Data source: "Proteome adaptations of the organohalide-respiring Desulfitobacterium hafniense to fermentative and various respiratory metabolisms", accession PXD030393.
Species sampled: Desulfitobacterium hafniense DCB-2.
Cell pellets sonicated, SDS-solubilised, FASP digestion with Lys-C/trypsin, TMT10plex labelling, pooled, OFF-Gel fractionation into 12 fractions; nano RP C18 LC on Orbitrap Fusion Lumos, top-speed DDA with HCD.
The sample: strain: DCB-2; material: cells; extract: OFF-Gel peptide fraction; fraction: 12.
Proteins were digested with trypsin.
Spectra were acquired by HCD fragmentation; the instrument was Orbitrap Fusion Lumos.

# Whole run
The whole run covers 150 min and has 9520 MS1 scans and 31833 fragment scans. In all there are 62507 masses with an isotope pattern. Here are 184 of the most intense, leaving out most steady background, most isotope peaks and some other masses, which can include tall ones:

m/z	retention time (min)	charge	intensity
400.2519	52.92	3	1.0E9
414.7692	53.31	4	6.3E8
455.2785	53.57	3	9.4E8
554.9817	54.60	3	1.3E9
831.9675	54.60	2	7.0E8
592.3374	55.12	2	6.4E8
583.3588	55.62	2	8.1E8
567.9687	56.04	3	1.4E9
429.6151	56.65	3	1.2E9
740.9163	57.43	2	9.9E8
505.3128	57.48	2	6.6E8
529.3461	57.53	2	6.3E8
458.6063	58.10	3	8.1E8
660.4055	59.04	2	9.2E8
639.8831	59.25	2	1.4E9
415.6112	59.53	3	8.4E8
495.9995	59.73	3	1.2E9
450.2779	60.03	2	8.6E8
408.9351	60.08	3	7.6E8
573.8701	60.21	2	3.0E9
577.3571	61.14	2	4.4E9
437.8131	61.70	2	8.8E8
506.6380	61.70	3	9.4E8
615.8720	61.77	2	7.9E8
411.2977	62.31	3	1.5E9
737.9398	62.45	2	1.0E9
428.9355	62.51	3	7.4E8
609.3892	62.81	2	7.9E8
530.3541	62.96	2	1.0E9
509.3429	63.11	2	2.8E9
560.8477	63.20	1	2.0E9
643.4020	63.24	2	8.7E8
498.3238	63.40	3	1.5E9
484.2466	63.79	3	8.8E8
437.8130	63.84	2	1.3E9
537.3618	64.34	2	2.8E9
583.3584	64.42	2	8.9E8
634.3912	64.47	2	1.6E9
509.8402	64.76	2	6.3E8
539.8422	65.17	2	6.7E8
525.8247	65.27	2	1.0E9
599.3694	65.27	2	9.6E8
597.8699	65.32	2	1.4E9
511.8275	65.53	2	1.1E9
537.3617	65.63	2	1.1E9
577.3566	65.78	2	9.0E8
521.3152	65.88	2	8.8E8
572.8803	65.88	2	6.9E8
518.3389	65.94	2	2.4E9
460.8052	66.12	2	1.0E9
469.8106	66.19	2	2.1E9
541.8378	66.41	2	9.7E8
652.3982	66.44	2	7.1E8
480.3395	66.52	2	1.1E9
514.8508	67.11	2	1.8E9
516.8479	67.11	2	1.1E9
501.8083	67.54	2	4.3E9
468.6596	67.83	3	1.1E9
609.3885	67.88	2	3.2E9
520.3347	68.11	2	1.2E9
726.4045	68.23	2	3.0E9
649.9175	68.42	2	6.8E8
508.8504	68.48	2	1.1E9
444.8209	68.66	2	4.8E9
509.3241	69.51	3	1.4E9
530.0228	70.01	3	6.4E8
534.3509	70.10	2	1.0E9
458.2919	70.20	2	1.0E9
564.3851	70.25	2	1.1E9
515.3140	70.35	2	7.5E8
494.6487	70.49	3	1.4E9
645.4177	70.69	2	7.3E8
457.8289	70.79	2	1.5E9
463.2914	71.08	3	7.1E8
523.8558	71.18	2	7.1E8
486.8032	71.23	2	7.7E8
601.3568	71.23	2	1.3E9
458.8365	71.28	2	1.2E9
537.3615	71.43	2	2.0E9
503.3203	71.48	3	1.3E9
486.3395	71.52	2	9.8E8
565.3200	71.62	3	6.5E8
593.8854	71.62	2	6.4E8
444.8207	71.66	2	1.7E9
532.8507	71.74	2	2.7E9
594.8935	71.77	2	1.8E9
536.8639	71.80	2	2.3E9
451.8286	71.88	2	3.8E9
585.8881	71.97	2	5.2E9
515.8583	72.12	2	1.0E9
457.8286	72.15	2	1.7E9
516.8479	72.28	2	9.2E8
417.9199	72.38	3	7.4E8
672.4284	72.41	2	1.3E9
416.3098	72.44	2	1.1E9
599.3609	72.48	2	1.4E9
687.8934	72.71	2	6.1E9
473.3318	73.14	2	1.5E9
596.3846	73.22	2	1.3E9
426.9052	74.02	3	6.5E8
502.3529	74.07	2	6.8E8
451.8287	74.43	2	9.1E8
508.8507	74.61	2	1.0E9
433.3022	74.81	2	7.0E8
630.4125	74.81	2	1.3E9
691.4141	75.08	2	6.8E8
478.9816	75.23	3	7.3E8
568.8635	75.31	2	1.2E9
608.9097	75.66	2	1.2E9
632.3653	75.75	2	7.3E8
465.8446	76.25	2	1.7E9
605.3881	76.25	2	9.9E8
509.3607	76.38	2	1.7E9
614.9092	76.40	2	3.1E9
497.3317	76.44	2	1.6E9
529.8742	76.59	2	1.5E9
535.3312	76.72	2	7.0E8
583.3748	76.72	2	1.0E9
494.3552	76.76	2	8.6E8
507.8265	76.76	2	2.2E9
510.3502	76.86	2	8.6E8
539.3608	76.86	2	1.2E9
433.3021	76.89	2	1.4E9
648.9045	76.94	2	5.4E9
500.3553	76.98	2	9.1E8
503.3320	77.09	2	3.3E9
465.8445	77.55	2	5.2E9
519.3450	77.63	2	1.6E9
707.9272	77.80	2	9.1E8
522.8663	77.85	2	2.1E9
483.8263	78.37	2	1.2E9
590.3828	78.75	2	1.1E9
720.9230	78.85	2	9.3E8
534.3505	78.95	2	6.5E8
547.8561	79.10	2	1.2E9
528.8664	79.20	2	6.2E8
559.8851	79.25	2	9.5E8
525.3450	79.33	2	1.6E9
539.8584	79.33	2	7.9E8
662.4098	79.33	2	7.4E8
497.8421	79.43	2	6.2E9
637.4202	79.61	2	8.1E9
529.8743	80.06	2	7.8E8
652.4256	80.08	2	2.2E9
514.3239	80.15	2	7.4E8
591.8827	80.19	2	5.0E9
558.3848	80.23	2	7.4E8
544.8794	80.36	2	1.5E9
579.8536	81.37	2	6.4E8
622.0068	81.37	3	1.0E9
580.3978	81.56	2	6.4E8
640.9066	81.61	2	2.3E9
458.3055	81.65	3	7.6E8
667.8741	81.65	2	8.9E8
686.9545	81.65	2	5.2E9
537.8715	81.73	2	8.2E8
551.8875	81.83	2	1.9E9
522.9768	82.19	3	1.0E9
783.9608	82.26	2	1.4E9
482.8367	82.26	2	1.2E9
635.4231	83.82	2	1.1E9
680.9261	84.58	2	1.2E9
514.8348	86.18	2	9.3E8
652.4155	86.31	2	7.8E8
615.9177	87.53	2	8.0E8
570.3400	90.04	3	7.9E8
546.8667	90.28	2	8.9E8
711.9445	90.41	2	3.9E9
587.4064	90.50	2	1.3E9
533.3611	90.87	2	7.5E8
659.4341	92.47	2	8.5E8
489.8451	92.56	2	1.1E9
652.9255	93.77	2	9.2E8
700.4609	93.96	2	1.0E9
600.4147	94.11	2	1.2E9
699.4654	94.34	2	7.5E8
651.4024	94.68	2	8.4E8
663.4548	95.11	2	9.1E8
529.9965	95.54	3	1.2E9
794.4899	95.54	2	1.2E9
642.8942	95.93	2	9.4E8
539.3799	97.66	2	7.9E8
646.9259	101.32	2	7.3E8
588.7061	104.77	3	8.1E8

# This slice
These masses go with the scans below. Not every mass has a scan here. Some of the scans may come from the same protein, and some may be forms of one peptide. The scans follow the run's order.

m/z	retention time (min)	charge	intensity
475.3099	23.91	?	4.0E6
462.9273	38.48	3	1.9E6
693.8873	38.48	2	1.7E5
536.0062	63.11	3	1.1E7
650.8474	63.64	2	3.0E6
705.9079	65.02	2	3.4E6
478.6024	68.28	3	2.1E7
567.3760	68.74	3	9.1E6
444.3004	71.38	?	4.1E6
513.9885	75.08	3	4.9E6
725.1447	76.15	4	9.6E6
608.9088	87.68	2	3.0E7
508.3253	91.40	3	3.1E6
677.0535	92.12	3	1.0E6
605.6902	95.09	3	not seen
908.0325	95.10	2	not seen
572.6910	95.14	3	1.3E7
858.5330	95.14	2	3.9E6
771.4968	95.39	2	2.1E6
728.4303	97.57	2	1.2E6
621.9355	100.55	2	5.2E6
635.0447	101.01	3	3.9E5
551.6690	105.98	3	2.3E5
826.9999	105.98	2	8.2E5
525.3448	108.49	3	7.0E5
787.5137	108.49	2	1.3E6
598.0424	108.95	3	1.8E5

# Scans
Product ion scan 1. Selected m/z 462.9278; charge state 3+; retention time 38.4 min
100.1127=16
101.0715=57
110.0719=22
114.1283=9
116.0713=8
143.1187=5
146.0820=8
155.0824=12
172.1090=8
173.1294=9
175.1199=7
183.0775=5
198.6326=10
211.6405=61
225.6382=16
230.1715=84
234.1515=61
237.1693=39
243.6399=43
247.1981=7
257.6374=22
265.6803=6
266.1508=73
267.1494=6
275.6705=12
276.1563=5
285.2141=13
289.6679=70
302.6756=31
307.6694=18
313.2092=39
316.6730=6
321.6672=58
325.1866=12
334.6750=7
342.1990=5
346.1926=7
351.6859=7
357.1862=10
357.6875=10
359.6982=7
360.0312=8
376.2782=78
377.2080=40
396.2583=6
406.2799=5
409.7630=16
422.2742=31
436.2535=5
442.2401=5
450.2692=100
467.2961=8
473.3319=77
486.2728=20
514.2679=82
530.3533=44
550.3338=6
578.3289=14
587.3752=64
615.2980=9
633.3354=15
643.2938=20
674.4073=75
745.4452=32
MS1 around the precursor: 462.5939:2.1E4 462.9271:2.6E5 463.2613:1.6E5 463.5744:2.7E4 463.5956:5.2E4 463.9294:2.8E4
Best hit: [+229.1629]-M[+15.9949]HQASGGPK[+229.1629] [99%]
Protein: Radical SAM domain protein (Dhaf_1782, B8FQD8)
Annotation: 101.0715 Q immonium, 110.0719 H immonium, 230.1715 whole tag, 237.1693 y2^2, 257.6374 b2^2, 265.6803 y3^2, 321.6672 b3^2, 357.1862 b4^2, 376.2782 y1, 377.2080 b1, 450.2692 b2-CH4SO, 473.3319 y2, 486.2728 a2, 514.2679 b2, 530.3533 y3, 578.3289 b3-CH4SO, 587.3752 y4, 674.4073 y5, 745.4452 y6

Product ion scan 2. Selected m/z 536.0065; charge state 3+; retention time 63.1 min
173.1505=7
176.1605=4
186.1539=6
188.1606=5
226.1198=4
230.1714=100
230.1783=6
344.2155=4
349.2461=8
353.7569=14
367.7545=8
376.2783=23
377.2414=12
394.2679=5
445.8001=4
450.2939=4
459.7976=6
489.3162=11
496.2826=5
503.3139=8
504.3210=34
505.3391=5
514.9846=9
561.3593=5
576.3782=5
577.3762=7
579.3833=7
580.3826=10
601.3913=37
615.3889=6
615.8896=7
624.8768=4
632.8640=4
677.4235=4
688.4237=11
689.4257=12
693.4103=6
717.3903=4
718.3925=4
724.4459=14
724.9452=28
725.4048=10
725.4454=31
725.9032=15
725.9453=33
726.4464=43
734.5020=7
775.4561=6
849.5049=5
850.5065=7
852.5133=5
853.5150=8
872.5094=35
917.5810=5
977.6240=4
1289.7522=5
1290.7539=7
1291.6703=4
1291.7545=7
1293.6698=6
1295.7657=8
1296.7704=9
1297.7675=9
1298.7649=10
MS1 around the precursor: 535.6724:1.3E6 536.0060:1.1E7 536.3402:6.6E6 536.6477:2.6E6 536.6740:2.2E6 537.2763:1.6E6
Best hit: [+229.1629]-FK[+229.1629]PSSPQK[+229.1629] [99%]
Protein: Uncharacterized protein (Dhaf_0649, B8FVS8)
Annotation: 230.1714 whole tag, 349.2461 a1, 367.7545 b2^2, 376.2783 y1, 377.2414 b1, 459.7976 b4^2, 503.3139 b5^2, 601.3913 y3, 615.3889 y7^2, 615.8896 y7^2 M+1, 688.4237 y4, 734.5020 b2, 775.4561 y5, 872.5094 y6

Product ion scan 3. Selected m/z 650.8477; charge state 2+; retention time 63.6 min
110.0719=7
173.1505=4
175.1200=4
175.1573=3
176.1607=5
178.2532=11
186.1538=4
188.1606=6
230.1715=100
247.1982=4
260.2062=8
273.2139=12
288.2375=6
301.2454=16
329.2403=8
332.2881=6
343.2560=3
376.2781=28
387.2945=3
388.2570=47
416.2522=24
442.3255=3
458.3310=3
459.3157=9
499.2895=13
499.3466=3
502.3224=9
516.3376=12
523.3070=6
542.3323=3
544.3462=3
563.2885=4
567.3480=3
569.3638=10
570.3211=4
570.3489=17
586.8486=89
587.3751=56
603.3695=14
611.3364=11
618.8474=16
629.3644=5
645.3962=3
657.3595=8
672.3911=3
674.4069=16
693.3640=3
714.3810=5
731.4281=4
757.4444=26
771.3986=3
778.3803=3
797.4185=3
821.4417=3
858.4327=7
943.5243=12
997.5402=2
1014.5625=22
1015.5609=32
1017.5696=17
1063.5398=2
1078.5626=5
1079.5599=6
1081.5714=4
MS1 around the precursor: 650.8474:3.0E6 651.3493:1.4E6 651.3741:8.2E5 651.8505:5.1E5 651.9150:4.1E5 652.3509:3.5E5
Best hit: [+229.1629]-WM[+15.9949]ASGM[+15.9949]K[+229.1629] [90%]
Protein: Transcription-repair-coupling factor (mfd, B8FZB7)
Annotation: 230.1715 whole tag, 376.2781 y1, 388.2570 a1, 416.2522 b1, 459.3157 y2-CH4SO, 499.2895 b2-CH4SO, 516.3376 y3-CH4SO, 563.2885 b2, 603.3695 y4-CH4SO, 618.8474 p-CH4SO^2, 657.3595 b4-CH4SO, 674.4069 y5-CH4SO, 714.3810 b5-CH4SO, 778.3803 b5, 821.4417 y6-CH4SO

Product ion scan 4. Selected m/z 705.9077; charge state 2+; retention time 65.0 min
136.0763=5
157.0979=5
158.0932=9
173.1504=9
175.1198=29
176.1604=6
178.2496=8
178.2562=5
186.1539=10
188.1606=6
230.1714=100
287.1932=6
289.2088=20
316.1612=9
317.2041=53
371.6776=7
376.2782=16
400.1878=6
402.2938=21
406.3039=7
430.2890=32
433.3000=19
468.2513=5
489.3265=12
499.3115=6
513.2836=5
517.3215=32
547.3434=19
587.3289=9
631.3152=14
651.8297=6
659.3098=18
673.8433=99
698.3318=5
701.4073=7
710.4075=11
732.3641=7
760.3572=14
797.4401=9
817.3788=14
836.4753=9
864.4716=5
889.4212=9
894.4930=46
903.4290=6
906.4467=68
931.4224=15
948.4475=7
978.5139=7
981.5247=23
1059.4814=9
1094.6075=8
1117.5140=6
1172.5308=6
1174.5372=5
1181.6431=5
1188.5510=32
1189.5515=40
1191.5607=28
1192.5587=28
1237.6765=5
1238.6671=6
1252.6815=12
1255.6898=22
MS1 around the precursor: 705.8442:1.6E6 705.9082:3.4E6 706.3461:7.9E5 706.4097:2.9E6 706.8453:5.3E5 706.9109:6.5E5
Best hit: [+229.1629]-SISPSYNGK[+229.1629] [99%]
Protein: Fumarate reductase/succinate dehydrogenase flavoprotein domain protein (Dhaf_0779, B8FWV7)
Annotation: 136.0763 Y immonium, 230.1714 whole tag, 289.2088 a1, 317.2041 b1, 376.2782 y1, 402.2938 a2, 430.2890 b2, 433.3000 y2, 489.3265 a3, 499.3115 b3-H2O, 517.3215 b3, 547.3434 y3, 701.4073 b5, 710.4075 y4, 797.4401 y5, 836.4753 a6, 864.4716 b6, 894.4930 y6, 978.5139 b7, 981.5247 y7, 1094.6075 y8

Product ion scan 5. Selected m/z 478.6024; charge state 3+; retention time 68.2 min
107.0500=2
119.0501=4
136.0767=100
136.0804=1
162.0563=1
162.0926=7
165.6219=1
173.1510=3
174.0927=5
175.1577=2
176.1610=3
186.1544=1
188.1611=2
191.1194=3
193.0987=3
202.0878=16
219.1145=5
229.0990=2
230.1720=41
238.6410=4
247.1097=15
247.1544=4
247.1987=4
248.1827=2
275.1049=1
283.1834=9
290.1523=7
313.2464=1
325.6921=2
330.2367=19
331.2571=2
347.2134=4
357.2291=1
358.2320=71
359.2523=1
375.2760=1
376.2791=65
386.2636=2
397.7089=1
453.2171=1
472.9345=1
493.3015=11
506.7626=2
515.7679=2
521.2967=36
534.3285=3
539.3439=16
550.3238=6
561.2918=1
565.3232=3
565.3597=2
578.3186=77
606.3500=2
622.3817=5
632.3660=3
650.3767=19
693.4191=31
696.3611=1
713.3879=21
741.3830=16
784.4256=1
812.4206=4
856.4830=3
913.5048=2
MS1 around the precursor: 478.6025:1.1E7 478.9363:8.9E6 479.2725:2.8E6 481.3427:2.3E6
Best hit: unassigned

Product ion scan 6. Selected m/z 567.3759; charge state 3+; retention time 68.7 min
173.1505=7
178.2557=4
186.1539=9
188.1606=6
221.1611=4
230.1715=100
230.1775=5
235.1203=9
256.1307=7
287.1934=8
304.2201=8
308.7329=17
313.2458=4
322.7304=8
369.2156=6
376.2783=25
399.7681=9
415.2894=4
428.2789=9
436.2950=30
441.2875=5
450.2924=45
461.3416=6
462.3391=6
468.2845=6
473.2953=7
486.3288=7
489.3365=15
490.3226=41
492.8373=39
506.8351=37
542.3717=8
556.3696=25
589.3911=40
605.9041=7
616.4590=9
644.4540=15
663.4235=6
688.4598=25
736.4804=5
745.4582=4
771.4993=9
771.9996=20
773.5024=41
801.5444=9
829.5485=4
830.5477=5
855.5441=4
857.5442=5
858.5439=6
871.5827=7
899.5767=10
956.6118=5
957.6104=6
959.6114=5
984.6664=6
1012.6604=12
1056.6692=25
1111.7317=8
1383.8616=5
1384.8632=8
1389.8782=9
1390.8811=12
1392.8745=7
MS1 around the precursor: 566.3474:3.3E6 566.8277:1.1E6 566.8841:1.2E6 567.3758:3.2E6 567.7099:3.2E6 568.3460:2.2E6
Best hit: [+229.1629]-GK[+229.1629]PGTIVVNK[+229.1629] [99%]
Protein: Fumarate reductase/succinate dehydrogenase flavoprotein domain protein (Dhaf_0779, B8FWV7)
Annotation: 230.1715 whole tag, 256.1307 PGT internal, 287.1934 b1, 322.7304 b2^2, 369.2156 PGTI internal, 376.2783 y1, 399.7681 b4^2, 441.2875 b5-H2O^2, 450.2924 b5^2, 468.2845 PGTIV internal, 473.2953 y2-NH3, 490.3226 y2, 506.8351 b6^2, 556.3696 b7^2, 589.3911 y3, 605.9041 b8^2, 616.4590 a2, 644.4540 b2, 688.4598 y4, 801.5444 y5, 871.5827 a5, 899.5767 b5, 959.6114 y7, 984.6664 a6, 1012.6604 b6, 1056.6692 y8, 1111.7317 b7

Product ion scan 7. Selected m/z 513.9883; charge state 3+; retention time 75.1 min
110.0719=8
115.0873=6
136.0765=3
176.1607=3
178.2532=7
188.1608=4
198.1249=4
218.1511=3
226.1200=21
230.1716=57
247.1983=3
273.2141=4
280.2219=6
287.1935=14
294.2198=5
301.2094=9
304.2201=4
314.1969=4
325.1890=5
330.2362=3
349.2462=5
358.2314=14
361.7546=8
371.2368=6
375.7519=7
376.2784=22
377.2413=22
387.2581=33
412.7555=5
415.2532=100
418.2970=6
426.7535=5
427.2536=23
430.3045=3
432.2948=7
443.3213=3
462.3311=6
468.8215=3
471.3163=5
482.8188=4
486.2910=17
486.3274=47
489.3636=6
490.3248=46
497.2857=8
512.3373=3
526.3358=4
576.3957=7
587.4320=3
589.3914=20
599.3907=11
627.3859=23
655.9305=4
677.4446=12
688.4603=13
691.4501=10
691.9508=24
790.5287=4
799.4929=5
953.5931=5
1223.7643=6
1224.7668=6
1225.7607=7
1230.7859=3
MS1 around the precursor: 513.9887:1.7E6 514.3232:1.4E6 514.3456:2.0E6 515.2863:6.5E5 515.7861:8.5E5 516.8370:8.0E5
Best hit: [+229.1629]-FLHPQVVNK[+229.1629] [99%]
Protein: Transcriptional regulator, CdaR (Dhaf_2070, B8FRW9)
Annotation: 110.0719 H immonium, 230.1716 whole tag, 314.1969 b3^2, 325.1890 PQV internal, 349.2462 a1, 376.2784 y1, 377.2413 b1, 426.7535 b5^2, 462.3311 a2, 490.3248 b2, 589.3914 y3, 599.3907 a3, 627.3859 b3, 688.4603 y4, 799.4929 y5-NH3

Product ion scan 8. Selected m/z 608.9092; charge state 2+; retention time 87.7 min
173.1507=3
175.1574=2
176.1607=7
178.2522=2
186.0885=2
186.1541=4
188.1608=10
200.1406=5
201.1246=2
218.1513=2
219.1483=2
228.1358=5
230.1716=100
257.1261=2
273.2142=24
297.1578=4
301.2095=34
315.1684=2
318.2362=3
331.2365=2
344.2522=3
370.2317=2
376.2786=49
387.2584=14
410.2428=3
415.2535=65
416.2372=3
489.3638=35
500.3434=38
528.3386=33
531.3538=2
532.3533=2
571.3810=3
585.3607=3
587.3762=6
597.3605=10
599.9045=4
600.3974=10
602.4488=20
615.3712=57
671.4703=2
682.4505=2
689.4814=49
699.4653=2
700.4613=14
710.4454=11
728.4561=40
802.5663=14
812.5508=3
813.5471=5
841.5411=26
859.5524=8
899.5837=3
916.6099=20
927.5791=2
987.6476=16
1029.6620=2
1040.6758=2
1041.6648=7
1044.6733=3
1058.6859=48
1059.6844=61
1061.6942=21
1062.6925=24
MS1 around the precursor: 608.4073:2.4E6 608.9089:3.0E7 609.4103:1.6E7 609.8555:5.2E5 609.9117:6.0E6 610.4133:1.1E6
Best hit: [+229.1629]-ANISLLK[+229.1629] [65%]; [+229.1629]-ANLSILK[+229.1629] [35%]
Protein: Inner-membrane translocator (Dhaf_2829, B8FXD4)
Annotation (first sequence): 200.1406 NI-CO internal, 201.1246 IS internal, 228.1358 NI internal, 230.1716 whole tag, 273.2142 a1, 297.1578 NIS-H2O internal, 301.2095 b1, 315.1684 NIS internal, 376.2786 y1, 387.2584 a2, 415.2535 b2, 489.3638 y2, 500.3434 a3, 528.3386 b3, 587.3762 a4, 597.3605 b4-H2O, 599.9045 p-H2O^2, 600.3974 p-NH3^2, 602.4488 y3, 615.3712 b4, 671.4703 y4-H2O, 689.4814 y4, 700.4613 a5, 710.4454 b5-H2O, 728.4561 b5, 802.5663 y5, 813.5471 a6, 841.5411 b6, 899.5837 y6-NH3, 916.6099 y6

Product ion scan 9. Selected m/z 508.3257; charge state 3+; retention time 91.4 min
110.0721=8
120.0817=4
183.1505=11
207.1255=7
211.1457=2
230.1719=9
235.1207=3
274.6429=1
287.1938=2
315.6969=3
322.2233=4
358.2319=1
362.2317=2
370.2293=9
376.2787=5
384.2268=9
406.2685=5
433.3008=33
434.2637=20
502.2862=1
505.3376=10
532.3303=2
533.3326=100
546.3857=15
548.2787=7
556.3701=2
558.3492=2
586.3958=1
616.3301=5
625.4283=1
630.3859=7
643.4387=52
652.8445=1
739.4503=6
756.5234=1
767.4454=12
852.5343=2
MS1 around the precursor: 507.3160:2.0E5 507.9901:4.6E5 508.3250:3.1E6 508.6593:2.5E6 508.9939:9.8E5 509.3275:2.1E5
Best hit: [+229.1629]-GFVPHIPIGK[+229.1629] [99%]
Protein: TRAP dicarboxylate transporter, DctM subunit (Dhaf_1243, B8G185)
Annotation: 110.0721 H immonium, 120.0817 F immonium, 183.1505 IP-CO internal, 207.1255 PH-CO internal, 211.1457 IP internal, 230.1719 whole tag, 235.1207 PH internal, 287.1938 b1, 322.2233 y4^2, 376.2787 y1, 384.2268 b5^2, 406.2685 a2, 433.3008 y2, 434.2637 b2, 505.3376 a3, 533.3326 b3, 546.3857 y3, 625.4283 y4-H2O, 630.3859 b4, 643.4387 y4, 739.4503 a5, 756.5234 y5, 767.4454 b5

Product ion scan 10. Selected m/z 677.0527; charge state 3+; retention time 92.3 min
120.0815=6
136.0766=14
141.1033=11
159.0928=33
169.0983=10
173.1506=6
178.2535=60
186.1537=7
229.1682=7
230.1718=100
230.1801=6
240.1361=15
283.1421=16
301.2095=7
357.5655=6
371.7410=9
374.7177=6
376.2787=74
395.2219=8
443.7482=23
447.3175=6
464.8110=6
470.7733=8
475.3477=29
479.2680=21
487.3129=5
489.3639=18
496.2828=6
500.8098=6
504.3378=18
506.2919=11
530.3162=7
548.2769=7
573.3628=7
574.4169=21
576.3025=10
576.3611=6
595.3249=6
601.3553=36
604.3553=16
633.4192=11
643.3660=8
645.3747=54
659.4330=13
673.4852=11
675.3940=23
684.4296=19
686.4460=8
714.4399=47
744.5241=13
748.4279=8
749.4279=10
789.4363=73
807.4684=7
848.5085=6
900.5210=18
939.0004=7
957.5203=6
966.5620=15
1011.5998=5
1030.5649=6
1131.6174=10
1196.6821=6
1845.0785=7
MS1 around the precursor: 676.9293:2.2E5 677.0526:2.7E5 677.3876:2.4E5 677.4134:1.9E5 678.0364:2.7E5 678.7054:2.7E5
Best hit: [+229.1629]-VSGGALWVPANPM[+15.9949]QK[+229.1629] [99%]
Protein: Fumarate reductase/succinate dehydrogenase flavoprotein domain protein (Dhaf_0779, B8FWV7)
Annotation: 159.0928 W immonium, 230.1718 whole tag, 283.1421 PAN internal, 374.7177 y4^2, 376.2787 y1, 487.3129 y2-NH3, 504.3378 y2, 530.3162 b4, 573.3628 a5, 601.3553 b5, 684.4296 y4-CH4SO, 686.4460 a6, 714.4399 b6, 748.4279 y4, 900.5210 b7, 966.5620 y7-CH4SO, 1030.5649 y7

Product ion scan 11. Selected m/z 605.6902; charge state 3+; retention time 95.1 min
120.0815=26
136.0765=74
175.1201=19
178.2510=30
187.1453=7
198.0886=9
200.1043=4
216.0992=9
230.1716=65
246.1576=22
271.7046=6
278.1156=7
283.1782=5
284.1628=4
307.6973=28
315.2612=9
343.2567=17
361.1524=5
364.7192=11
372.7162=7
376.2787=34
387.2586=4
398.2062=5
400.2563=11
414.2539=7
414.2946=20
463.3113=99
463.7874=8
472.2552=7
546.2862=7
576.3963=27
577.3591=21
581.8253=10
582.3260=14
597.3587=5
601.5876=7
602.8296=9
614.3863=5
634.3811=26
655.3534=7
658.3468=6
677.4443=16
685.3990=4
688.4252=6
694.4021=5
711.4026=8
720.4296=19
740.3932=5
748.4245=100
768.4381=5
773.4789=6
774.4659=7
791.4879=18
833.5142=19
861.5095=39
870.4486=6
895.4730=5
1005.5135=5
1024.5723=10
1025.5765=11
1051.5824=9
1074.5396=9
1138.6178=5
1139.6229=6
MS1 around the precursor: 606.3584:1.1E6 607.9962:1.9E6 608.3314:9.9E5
Best hit: [+229.1629]-IAYGNLYNTISK[+229.1629] [99%]
Protein: Transcriptional regulator, CdaR (Dhaf_2070, B8FRW9)
Annotation: 136.0765 Y immonium, 198.0886 NT-H2O internal, 216.0992 NT internal, 230.1716 whole tag, 278.1156 YN internal, 315.2612 a1, 343.2567 b1, 376.2787 y1, 414.2946 b2, 463.3113 y2, 576.3963 y3, 577.3591 b3, 634.3811 b4, 677.4443 y4, 720.4296 a5, 748.4245 b5, 773.4789 y5-H2O, 774.4659 y5-NH3, 791.4879 y5, 833.5142 a6, 861.5095 b6, 1024.5723 b7, 1025.5765 b7 M+1, 1138.6178 b8, 1139.6229 b8 M+1

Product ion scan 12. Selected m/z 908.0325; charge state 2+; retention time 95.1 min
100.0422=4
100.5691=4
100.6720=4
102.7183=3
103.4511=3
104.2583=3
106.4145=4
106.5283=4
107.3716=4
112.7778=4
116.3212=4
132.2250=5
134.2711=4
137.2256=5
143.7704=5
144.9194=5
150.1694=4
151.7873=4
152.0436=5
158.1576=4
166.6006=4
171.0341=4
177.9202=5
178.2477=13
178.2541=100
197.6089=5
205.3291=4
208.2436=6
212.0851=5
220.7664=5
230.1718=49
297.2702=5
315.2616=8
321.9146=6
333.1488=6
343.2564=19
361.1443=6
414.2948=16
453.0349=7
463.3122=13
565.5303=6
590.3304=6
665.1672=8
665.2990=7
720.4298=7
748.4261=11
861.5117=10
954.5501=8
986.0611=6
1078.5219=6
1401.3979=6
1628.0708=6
Same neutral mass as scan 11, at another charge and at about the same time. Recurring here: that scan's b1, b2, b5, b6 and y2.
Best hit: [+229.1629]-IAYGNLYNTISK[+229.1629] [90%]
Protein: Transcriptional regulator, CdaR (Dhaf_2070, B8FRW9)
Annotation: 230.1718 whole tag, 315.2616 a1, 343.2564 b1, 414.2948 b2, 463.3122 y2, 720.4298 a5, 748.4261 b5, 861.5117 b6, 954.5501 y6

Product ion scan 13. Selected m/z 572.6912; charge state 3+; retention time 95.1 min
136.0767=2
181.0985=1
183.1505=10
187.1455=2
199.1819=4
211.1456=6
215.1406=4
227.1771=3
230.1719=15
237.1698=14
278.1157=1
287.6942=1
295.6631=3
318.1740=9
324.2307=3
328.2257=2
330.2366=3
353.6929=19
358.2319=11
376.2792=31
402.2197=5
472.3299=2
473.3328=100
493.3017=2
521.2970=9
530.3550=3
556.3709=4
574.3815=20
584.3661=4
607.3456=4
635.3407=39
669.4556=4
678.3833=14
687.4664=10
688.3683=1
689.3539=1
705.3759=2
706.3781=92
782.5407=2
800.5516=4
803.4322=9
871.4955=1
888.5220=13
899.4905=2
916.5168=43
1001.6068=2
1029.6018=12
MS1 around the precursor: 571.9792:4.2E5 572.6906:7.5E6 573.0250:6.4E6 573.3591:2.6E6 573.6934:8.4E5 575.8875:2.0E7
Best hit: [+229.1629]-QYNAPILLTPK[+229.1629] [99%]
Protein: Putative cell wall binding repeat 2-containing protein (Dhaf_2155, B8FS51)
Annotation: 136.0767 Y immonium, 183.1505 PI-CO internal, 187.1455 LT-CO internal, 199.1819 IL-CO internal, 211.1456 PI internal, 215.1406 LT internal, 227.1771 IL internal, 230.1719 whole tag, 237.1698 y2^2, 278.1157 YN internal, 287.6942 y3^2, 324.2307 PIL internal, 328.2257 LLT internal, 330.2366 a1, 358.2319 b1, 376.2792 y1, 473.3328 y2, 493.3017 a2, 521.2970 b2, 556.3709 y3-H2O, 574.3815 y3, 607.3456 a3, 635.3407 b3, 669.4556 y4-H2O, 678.3833 a4, 687.4664 y4, 688.3683 b4-H2O, 689.3539 b4-NH3, 706.3781 b4, 782.5407 y5-H2O, 800.5516 y5, 803.4322 b5, 888.5220 a6, 899.4905 b6-NH3, 916.5168 b6, 1001.6068 a7, 1029.6018 b7

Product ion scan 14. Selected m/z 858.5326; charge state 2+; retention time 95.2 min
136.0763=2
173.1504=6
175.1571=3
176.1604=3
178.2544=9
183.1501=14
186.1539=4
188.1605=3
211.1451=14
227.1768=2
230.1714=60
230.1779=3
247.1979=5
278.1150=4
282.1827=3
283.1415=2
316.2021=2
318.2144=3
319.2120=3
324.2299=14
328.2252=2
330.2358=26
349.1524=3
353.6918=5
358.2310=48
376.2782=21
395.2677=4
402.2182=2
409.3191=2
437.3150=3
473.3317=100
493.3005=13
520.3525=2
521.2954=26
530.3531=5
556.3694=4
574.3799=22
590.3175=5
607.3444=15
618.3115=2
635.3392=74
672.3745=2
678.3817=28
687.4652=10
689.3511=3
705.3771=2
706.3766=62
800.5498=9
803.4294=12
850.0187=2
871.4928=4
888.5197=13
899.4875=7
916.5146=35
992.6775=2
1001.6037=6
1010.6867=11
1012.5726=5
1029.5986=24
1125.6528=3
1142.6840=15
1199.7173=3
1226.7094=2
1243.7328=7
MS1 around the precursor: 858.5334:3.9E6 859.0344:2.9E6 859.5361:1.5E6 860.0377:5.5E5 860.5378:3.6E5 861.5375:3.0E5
Same neutral mass as scan 13, in a different charge state and at about the same time. Shared peaks include scan 13's b5, b6, b7, y1, y2, y3, y4 and y5.
Best hit: [+229.1629]-QYNAPILLTPK[+229.1629] [99%]
Protein: Putative cell wall binding repeat 2-containing protein (Dhaf_2155, B8FS51)
Annotation: 136.0763 Y immonium, 183.1501 PI-CO internal, 211.1451 PI internal, 227.1768 IL internal, 230.1714 whole tag, 278.1150 YN internal, 282.1827 API internal, 283.1415 NAP internal, 324.2299 PIL internal, 328.2252 LLT internal, 330.2358 a1, 349.1524 YNA internal, 358.2310 b1, 376.2782 y1, 395.2677 APIL internal, 437.3150 PILL internal, 473.3317 y2, 493.3005 a2, 521.2954 b2, 556.3694 y3-H2O, 574.3799 y3, 607.3444 a3, 618.3115 b3-NH3, 635.3392 b3, 678.3817 a4, 687.4652 y4, 689.3511 b4-NH3, 706.3766 b4, 800.5498 y5, 803.4294 b5, 850.0187 p-NH3^2, 888.5197 a6, 899.4875 b6-NH3, 916.5146 b6, 992.6775 y7-H2O, 1001.6037 a7, 1010.6867 y7, 1012.5726 b7-NH3, 1029.5986 b7, 1125.6528 b8-NH3, 1142.6840 b8, 1226.7094 b9-NH3, 1243.7328 b9

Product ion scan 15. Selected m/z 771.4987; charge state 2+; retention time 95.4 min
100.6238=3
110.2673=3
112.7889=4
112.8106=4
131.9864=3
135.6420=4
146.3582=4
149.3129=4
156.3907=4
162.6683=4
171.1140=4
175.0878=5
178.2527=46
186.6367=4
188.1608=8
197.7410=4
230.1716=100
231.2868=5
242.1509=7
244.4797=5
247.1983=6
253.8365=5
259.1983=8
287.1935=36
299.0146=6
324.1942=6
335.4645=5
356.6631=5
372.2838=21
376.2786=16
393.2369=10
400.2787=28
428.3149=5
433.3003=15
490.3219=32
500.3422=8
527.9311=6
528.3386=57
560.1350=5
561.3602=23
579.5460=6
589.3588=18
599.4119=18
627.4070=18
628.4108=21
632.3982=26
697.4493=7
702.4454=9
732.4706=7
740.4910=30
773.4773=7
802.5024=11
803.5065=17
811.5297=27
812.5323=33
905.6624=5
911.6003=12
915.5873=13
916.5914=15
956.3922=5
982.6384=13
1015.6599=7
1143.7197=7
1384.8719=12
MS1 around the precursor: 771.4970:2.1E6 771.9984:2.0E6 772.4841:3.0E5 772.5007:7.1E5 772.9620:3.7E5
Best hit: [+229.1629]-GIQVLAVAAGGK[+229.1629] [99%]
Protein: Peptidase C26 (Dhaf_1349, B8G287)
Annotation: 171.1140 AV internal, 230.1716 whole tag, 242.1509 IQ internal, 259.1983 a1, 287.1935 b1, 372.2838 a2, 376.2786 y1, 400.2787 b2, 433.3003 y2, 490.3219 y3, 500.3422 a3, 528.3386 b3, 561.3602 y4, 599.4119 a4, 627.4070 b4, 628.4108 y11^2, 632.3982 y5, 740.4910 b5, 802.5024 y7, 811.5297 b6, 915.5873 y8

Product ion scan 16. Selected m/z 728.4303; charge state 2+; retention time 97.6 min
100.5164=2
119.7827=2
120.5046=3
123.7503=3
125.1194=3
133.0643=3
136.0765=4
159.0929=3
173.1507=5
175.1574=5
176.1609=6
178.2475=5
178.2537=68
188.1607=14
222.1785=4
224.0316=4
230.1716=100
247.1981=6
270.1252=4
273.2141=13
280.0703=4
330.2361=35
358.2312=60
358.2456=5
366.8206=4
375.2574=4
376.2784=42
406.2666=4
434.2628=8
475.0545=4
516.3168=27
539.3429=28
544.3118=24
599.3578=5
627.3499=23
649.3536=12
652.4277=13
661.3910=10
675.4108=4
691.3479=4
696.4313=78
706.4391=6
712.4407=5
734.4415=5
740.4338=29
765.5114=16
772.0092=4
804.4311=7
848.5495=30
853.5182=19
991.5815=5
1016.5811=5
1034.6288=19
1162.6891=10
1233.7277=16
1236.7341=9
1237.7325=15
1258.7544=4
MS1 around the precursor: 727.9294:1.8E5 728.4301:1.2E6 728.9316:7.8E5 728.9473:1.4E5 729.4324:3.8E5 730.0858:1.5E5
Best hit: [+229.1629]-QWM[+15.9949]LLYK[+229.1629] [99%]
Protein: Transport permease protein (Dhaf_4466, B8FVR7)
Annotation: 136.0765 Y immonium, 159.0929 W immonium, 230.1716 whole tag, 330.2361 a1, 358.2312 b1, 376.2784 y1, 516.3168 a2, 539.3429 y2, 544.3118 b2, 627.3499 b3-CH4SO, 652.4277 y3, 691.3479 b3, 696.4313 p-CH4SO^2, 740.4338 b4-CH4SO, 765.5114 y4, 804.4311 b4, 848.5495 y5-CH4SO, 853.5182 b5-CH4SO, 1016.5811 b6-CH4SO, 1034.6288 y6-CH4SO

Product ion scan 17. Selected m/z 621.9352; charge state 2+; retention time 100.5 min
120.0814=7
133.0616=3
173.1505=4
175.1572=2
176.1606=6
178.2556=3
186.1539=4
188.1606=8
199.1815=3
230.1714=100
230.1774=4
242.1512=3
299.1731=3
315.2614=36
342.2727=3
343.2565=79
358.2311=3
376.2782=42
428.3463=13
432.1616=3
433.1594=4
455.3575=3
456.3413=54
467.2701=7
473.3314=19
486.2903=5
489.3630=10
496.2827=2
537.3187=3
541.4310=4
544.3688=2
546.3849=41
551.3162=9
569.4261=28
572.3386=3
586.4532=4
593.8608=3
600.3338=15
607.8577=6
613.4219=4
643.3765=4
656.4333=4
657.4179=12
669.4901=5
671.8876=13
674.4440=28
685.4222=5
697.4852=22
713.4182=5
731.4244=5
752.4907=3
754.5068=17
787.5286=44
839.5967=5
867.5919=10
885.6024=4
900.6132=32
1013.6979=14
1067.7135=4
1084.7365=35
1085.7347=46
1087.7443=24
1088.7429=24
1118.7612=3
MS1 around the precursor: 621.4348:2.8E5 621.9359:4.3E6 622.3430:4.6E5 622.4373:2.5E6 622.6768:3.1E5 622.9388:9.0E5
Best hit: [+229.1629]-LILQGLK[+229.1629] [99%]
Protein: Transcription-repair-coupling factor (mfd, B8FZB7)
Annotation: 230.1714 whole tag, 242.1512 LQ internal, 299.1731 LQG internal, 315.2614 a1, 343.2565 b1, 376.2782 y1, 428.3463 a2, 456.3413 b2, 489.3630 y2, 541.4310 a3, 546.3849 y3, 569.4261 b3, 613.4219 p-NH3^2, 656.4333 y4-H2O, 657.4179 y4-NH3, 669.4901 a4, 674.4440 y4, 697.4852 b4, 754.5068 b5, 787.5286 y5, 839.5967 a6, 867.5919 b6, 900.6132 y6

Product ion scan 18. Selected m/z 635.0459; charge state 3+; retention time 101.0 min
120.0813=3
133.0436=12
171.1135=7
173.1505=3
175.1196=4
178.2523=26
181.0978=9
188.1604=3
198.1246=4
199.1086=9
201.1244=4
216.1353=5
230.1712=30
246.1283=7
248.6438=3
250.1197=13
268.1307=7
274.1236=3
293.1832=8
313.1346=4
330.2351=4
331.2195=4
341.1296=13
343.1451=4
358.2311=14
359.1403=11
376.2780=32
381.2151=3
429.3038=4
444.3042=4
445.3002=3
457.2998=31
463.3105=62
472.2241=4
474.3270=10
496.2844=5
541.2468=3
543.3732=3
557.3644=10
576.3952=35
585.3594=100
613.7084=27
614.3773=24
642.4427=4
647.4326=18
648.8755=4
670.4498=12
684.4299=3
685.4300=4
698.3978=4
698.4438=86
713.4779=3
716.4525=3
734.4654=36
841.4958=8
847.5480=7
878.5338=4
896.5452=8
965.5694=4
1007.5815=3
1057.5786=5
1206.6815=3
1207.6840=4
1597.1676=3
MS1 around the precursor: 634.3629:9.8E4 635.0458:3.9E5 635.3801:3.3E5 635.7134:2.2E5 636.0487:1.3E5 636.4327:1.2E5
Best hit: [+229.1629]-GAVQIPTC[+57.0215]LSALSK[+229.1629] [99%]
Protein: Ferredoxin (Dhaf_4221, B8FUF8)
Annotation: 133.0436 C(cam) immonium, 171.1135 AV internal, 181.0978 PT-H2O internal, 199.1086 PT internal, 201.1244 LS internal, 230.1712 whole tag, 246.1283 C[+57.0215]L-CO internal, 274.1236 C[+57.0215]L internal, 330.2351 a2, 341.1296 PTC[+57.0215]-H2O internal, 358.2311 b2, 359.1403 PTC[+57.0215] internal, 376.2780 y1, 429.3038 a3, 445.3002 y2-H2O, 457.2998 b3, 463.3105 y2, 472.2241 IPTC[+57.0215] internal, 557.3644 a4, 576.3952 y3, 585.3594 b4, 647.4326 y4, 670.4498 a5, 698.4438 b5, 716.4525 y5-H2O, 734.4654 y5, 847.5480 y6, 878.5338 b7-H2O, 896.5452 b7, 1007.5815 y7

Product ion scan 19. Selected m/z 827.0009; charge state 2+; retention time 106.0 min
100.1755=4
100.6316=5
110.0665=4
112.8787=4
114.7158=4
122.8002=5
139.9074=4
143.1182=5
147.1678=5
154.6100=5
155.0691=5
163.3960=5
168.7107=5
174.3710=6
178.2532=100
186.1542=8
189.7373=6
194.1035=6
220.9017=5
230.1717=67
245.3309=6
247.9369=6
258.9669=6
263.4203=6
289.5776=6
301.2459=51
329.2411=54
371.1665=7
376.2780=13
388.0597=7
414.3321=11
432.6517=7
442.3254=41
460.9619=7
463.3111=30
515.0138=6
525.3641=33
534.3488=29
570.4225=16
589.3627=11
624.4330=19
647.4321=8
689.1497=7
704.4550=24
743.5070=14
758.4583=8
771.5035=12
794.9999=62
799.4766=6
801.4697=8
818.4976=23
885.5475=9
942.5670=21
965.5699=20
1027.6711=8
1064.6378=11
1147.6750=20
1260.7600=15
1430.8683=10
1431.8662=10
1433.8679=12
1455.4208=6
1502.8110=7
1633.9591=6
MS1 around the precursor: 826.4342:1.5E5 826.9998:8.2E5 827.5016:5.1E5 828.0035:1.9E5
Best hit: [+229.1629]-VLM[+15.9949]VFNGIASK[+229.1629] [99%]
Protein: Transcription-repair-coupling factor (mfd, B8FZB7)
Annotation: 230.1717 whole tag, 301.2459 a1, 329.2411 b1, 376.2780 y1, 414.3321 a2, 442.3254 b2, 463.3111 y2, 525.3641 b3-CH4SO, 534.3488 y3, 589.3627 b3, 624.4330 b4-CH4SO, 647.4321 y4, 704.4550 y5, 771.5035 b5-CH4SO, 794.9999 p-CH4SO^2, 801.4697 y6-NH3, 818.4976 y6, 885.5475 b6-CH4SO, 942.5670 b7-CH4SO, 965.5699 y7, 1064.6378 y8, 1147.6750 y9-CH4SO, 1260.7600 y10-CH4SO

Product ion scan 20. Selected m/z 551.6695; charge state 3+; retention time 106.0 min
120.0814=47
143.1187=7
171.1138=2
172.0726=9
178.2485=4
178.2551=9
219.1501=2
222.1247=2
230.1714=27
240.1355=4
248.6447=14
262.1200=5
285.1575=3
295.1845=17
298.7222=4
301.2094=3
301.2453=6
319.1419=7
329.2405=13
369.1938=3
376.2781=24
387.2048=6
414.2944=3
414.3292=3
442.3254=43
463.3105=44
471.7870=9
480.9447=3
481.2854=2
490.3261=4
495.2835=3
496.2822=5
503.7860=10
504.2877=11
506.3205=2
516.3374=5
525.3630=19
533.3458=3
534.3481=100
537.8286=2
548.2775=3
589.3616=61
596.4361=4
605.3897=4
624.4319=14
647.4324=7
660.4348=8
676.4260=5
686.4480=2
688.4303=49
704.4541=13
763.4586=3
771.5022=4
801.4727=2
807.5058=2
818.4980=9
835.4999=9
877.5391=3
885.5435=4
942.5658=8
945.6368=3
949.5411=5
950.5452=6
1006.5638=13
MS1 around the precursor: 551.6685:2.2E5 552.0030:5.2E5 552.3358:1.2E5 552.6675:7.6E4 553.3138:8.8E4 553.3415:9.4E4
Same neutral mass as scan 19, at another charge and at about the same time. Recurring here: that scan's b2, b3, y1, y2, y3, y4, y5 and y6.
Best hit: [+229.1629]-VLM[+15.9949]VFNGIASK[+229.1629] [99%]
Protein: Transcription-repair-coupling factor (mfd, B8FZB7)
Annotation: 120.0814 F immonium, 143.1187 GI-CO internal, 171.1138 GI internal, 172.0726 NG internal, 230.1714 whole tag, 262.1200 FN internal, 285.1575 NGI internal, 301.2453 a1, 319.1419 FNG internal, 329.2405 b1, 376.2781 y1, 414.3292 a2, 442.3254 b2, 463.3105 y2, 516.3374 y3-H2O, 525.3630 b3-CH4SO, 534.3481 y3, 589.3616 b3, 624.4319 b4-CH4SO, 647.4324 y4, 660.4348 a4, 686.4480 y5-H2O, 688.4303 b4, 704.4541 y5, 771.5022 b5-CH4SO, 801.4727 y6-NH3, 807.5058 a5, 818.4980 y6, 835.4999 b5, 885.5435 b6-CH4SO, 942.5658 b7-CH4SO, 949.5411 b6, 1006.5638 b7

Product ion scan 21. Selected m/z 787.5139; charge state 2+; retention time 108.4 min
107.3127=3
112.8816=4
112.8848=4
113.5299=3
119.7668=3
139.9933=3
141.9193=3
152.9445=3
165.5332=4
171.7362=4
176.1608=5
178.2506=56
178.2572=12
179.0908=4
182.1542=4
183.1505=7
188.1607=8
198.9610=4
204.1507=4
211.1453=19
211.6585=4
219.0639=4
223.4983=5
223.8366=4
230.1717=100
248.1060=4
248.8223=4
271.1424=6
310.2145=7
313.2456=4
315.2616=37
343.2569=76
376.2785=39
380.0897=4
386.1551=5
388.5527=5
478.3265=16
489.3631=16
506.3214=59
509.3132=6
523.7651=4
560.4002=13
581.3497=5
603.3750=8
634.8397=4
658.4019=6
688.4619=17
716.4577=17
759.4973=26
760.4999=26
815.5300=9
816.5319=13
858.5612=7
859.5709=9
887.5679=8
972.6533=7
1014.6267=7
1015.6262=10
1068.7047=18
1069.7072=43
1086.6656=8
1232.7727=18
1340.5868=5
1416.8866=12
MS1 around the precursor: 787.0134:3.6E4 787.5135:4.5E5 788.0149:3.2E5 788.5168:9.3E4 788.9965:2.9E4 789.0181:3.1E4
Best hit: [+229.1629]-LYPLVAQAIK[+229.1629] [99%]
Protein: Arginase (Dhaf_0755, B8FW33)
Annotation: 183.1505 PL-CO internal, 211.1453 PL internal, 230.1717 whole tag, 271.1424 AQA internal, 310.2145 PLV internal, 315.2616 a1, 343.2569 b1, 376.2785 y1, 478.3265 a2, 489.3631 y2, 506.3214 b2, 509.3132 PLVAQ internal, 560.4002 y3, 603.3750 b3, 688.4619 y4, 716.4577 b4, 759.4973 y5, 815.5300 b5, 858.5612 y6, 1014.6267 b7, 1068.7047 y8

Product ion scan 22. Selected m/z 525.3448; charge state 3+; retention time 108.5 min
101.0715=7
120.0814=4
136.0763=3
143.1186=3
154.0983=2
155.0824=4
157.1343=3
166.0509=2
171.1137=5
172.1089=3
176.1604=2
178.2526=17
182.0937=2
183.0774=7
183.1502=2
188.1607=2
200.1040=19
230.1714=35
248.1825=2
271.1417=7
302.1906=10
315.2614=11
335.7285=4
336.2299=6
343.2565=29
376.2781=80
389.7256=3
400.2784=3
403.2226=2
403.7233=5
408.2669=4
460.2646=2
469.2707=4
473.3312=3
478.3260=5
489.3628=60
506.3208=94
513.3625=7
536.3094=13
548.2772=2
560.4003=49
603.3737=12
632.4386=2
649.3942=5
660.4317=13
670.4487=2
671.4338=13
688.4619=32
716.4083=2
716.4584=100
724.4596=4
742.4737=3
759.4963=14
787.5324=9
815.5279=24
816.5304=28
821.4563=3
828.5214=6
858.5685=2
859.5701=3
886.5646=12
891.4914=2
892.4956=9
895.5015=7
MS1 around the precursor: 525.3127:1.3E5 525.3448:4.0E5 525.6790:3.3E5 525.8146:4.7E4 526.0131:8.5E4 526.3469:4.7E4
The same neutral mass as scan 21, in a different charge state and at about the same time. Recurring here: that scan's b4, b5, y1, y2, y3, y4, y5 and y6.
Best hit: [+229.1629]-LYPLVAQAIK[+229.1629] [99%]
Protein: Arginase (Dhaf_0755, B8FW33)
Annotation: 101.0715 Q immonium, 136.0763 Y immonium, 143.1186 VA-CO internal, 171.1137 VA internal, 172.1089 AQ-CO internal, 200.1040 AQ internal, 230.1714 whole tag, 271.1417 AQA internal, 315.2614 a1, 343.2565 b1, 376.2781 y1, 478.3260 a2, 489.3628 y2, 506.3208 b2, 560.4003 y3, 603.3737 b3, 670.4487 y4-H2O, 671.4338 y4-NH3, 688.4619 y4, 716.4584 b4, 742.4737 y5-NH3, 759.4963 y5, 787.5324 a5, 815.5279 b5, 858.5685 y6, 859.5701 y6 M+1, 886.5646 b6

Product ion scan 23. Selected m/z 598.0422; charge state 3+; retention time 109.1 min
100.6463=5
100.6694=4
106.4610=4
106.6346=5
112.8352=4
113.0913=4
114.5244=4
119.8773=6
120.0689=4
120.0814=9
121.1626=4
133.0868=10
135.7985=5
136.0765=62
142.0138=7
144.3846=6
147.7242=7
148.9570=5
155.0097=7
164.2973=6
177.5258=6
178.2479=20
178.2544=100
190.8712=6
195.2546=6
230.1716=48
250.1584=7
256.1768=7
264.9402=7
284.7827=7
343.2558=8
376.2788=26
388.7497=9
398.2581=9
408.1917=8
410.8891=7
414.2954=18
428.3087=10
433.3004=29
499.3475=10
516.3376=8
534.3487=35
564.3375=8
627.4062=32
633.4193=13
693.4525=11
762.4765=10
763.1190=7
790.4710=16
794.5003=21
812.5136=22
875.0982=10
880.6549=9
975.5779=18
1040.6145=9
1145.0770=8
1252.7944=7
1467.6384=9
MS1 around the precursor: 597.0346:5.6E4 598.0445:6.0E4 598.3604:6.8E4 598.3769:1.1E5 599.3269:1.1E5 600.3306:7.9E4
Best hit: [+229.1629]-LAPISTYIAVTGK[+229.1629] [99%]
Protein: Radical SAM domain protein (Dhaf_1782, B8FQD8)
Annotation: 136.0765 Y immonium, 230.1716 whole tag, 343.2558 b1, 376.2788 y1, 414.2954 b2, 433.3004 y2, 516.3376 y3-H2O, 534.3487 y3, 633.4193 y4, 693.4525 b5-H2O, 794.5003 b6-H2O, 812.5136 b6, 975.5779 b7

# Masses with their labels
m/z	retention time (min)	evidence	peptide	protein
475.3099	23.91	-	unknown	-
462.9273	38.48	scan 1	[+229.1629]-M[+15.9949]HQASGGPK[+229.1629]	Radical SAM domain protein (B8FQD8)
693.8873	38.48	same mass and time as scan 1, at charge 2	[+229.1629]-M[+15.9949]HQASGGPK[+229.1629]	Radical SAM domain protein (B8FQD8)
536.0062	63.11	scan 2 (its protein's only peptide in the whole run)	[+229.1629]-FK[+229.1629]PSSPQK[+229.1629]	Uncharacterized protein (B8FVS8) (rests on one peptide)
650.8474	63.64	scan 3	[+229.1629]-WM[+15.9949]ASGM[+15.9949]K[+229.1629]	mfd
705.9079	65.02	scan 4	[+229.1629]-SISPSYNGK[+229.1629]	Fumarate reductase/succinate dehydrogenase flavoprotein domain protein (B8FWV7)
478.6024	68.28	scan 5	unknown	-
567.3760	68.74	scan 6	[+229.1629]-GK[+229.1629]PGTIVVNK[+229.1629]	Fumarate reductase/succinate dehydrogenase flavoprotein domain protein (B8FWV7)
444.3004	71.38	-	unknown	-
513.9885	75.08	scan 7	[+229.1629]-FLHPQVVNK[+229.1629]	Transcriptional regulator, CdaR (B8FRW9)
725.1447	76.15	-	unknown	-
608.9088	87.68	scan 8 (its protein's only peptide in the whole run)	[+229.1629]-ANISLLK[+229.1629] (I or L uncertain)	Inner-membrane translocator (B8FXD4) (rests on one peptide)
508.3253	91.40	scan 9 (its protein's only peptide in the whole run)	[+229.1629]-GFVPHIPIGK[+229.1629]	TRAP dicarboxylate transporter, DctM subunit (B8G185) (rests on one peptide)
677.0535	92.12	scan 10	[+229.1629]-VSGGALWVPANPM[+15.9949]QK[+229.1629]	Fumarate reductase/succinate dehydrogenase flavoprotein domain protein (B8FWV7)
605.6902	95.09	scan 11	[+229.1629]-IAYGNLYNTISK[+229.1629]	Transcriptional regulator, CdaR (B8FRW9)
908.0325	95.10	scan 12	[+229.1629]-IAYGNLYNTISK[+229.1629]	Transcriptional regulator, CdaR (B8FRW9)
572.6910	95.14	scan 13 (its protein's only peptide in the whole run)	[+229.1629]-QYNAPILLTPK[+229.1629]	Putative cell wall binding repeat 2-containing protein (B8FS51) (rests on one peptide)
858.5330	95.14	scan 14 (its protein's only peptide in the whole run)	[+229.1629]-QYNAPILLTPK[+229.1629]	Putative cell wall binding repeat 2-containing protein (B8FS51) (rests on one peptide)
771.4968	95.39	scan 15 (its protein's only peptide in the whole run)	[+229.1629]-GIQVLAVAAGGK[+229.1629]	Peptidase C26 (B8G287) (rests on one peptide)
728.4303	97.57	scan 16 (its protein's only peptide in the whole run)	[+229.1629]-QWM[+15.9949]LLYK[+229.1629]	Transport permease protein (B8FVR7) (rests on one peptide)
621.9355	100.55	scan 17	[+229.1629]-LILQGLK[+229.1629]	mfd
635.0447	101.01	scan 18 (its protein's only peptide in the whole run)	[+229.1629]-GAVQIPTC[+57.0215]LSALSK[+229.1629]	Ferredoxin (B8FUF8) (rests on one peptide)
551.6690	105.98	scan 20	[+229.1629]-VLM[+15.9949]VFNGIASK[+229.1629]	mfd
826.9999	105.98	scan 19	[+229.1629]-VLM[+15.9949]VFNGIASK[+229.1629]	mfd
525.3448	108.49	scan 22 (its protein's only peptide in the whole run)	[+229.1629]-LYPLVAQAIK[+229.1629]	Arginase (B8FW33) (rests on one peptide)
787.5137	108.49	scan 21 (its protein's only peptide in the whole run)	[+229.1629]-LYPLVAQAIK[+229.1629]	Arginase (B8FW33) (rests on one peptide)
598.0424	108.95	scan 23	[+229.1629]-LAPISTYIAVTGK[+229.1629]	Radical SAM domain protein (B8FQD8)

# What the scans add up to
- Scans 1 and 23: 2 peptides of Radical SAM domain protein (Dhaf_1782, B8FQD8). These scans cover residues 95-107 and 369-377 of its 404 residues.
- Scans 3, 17, 19 and 20: 3 peptides of Transcription-repair-coupling factor (mfd, B8FZB7). These scans cover residues 741-747, 1110-1116 and 1184-1194 of its 1197 residues.
- Scans 4, 6 and 10: 3 peptides of Fumarate reductase/succinate dehydrogenase flavoprotein domain protein (Dhaf_0779, B8FWV7). These scans cover residues 91-105, 175-183 and 342-351 of its 566 residues.
- Scans 7, 11 and 12: 2 peptides of Transcriptional regulator, CdaR (Dhaf_2070, B8FRW9). These scans cover residues 321-332 and 370-378 of its 469 residues.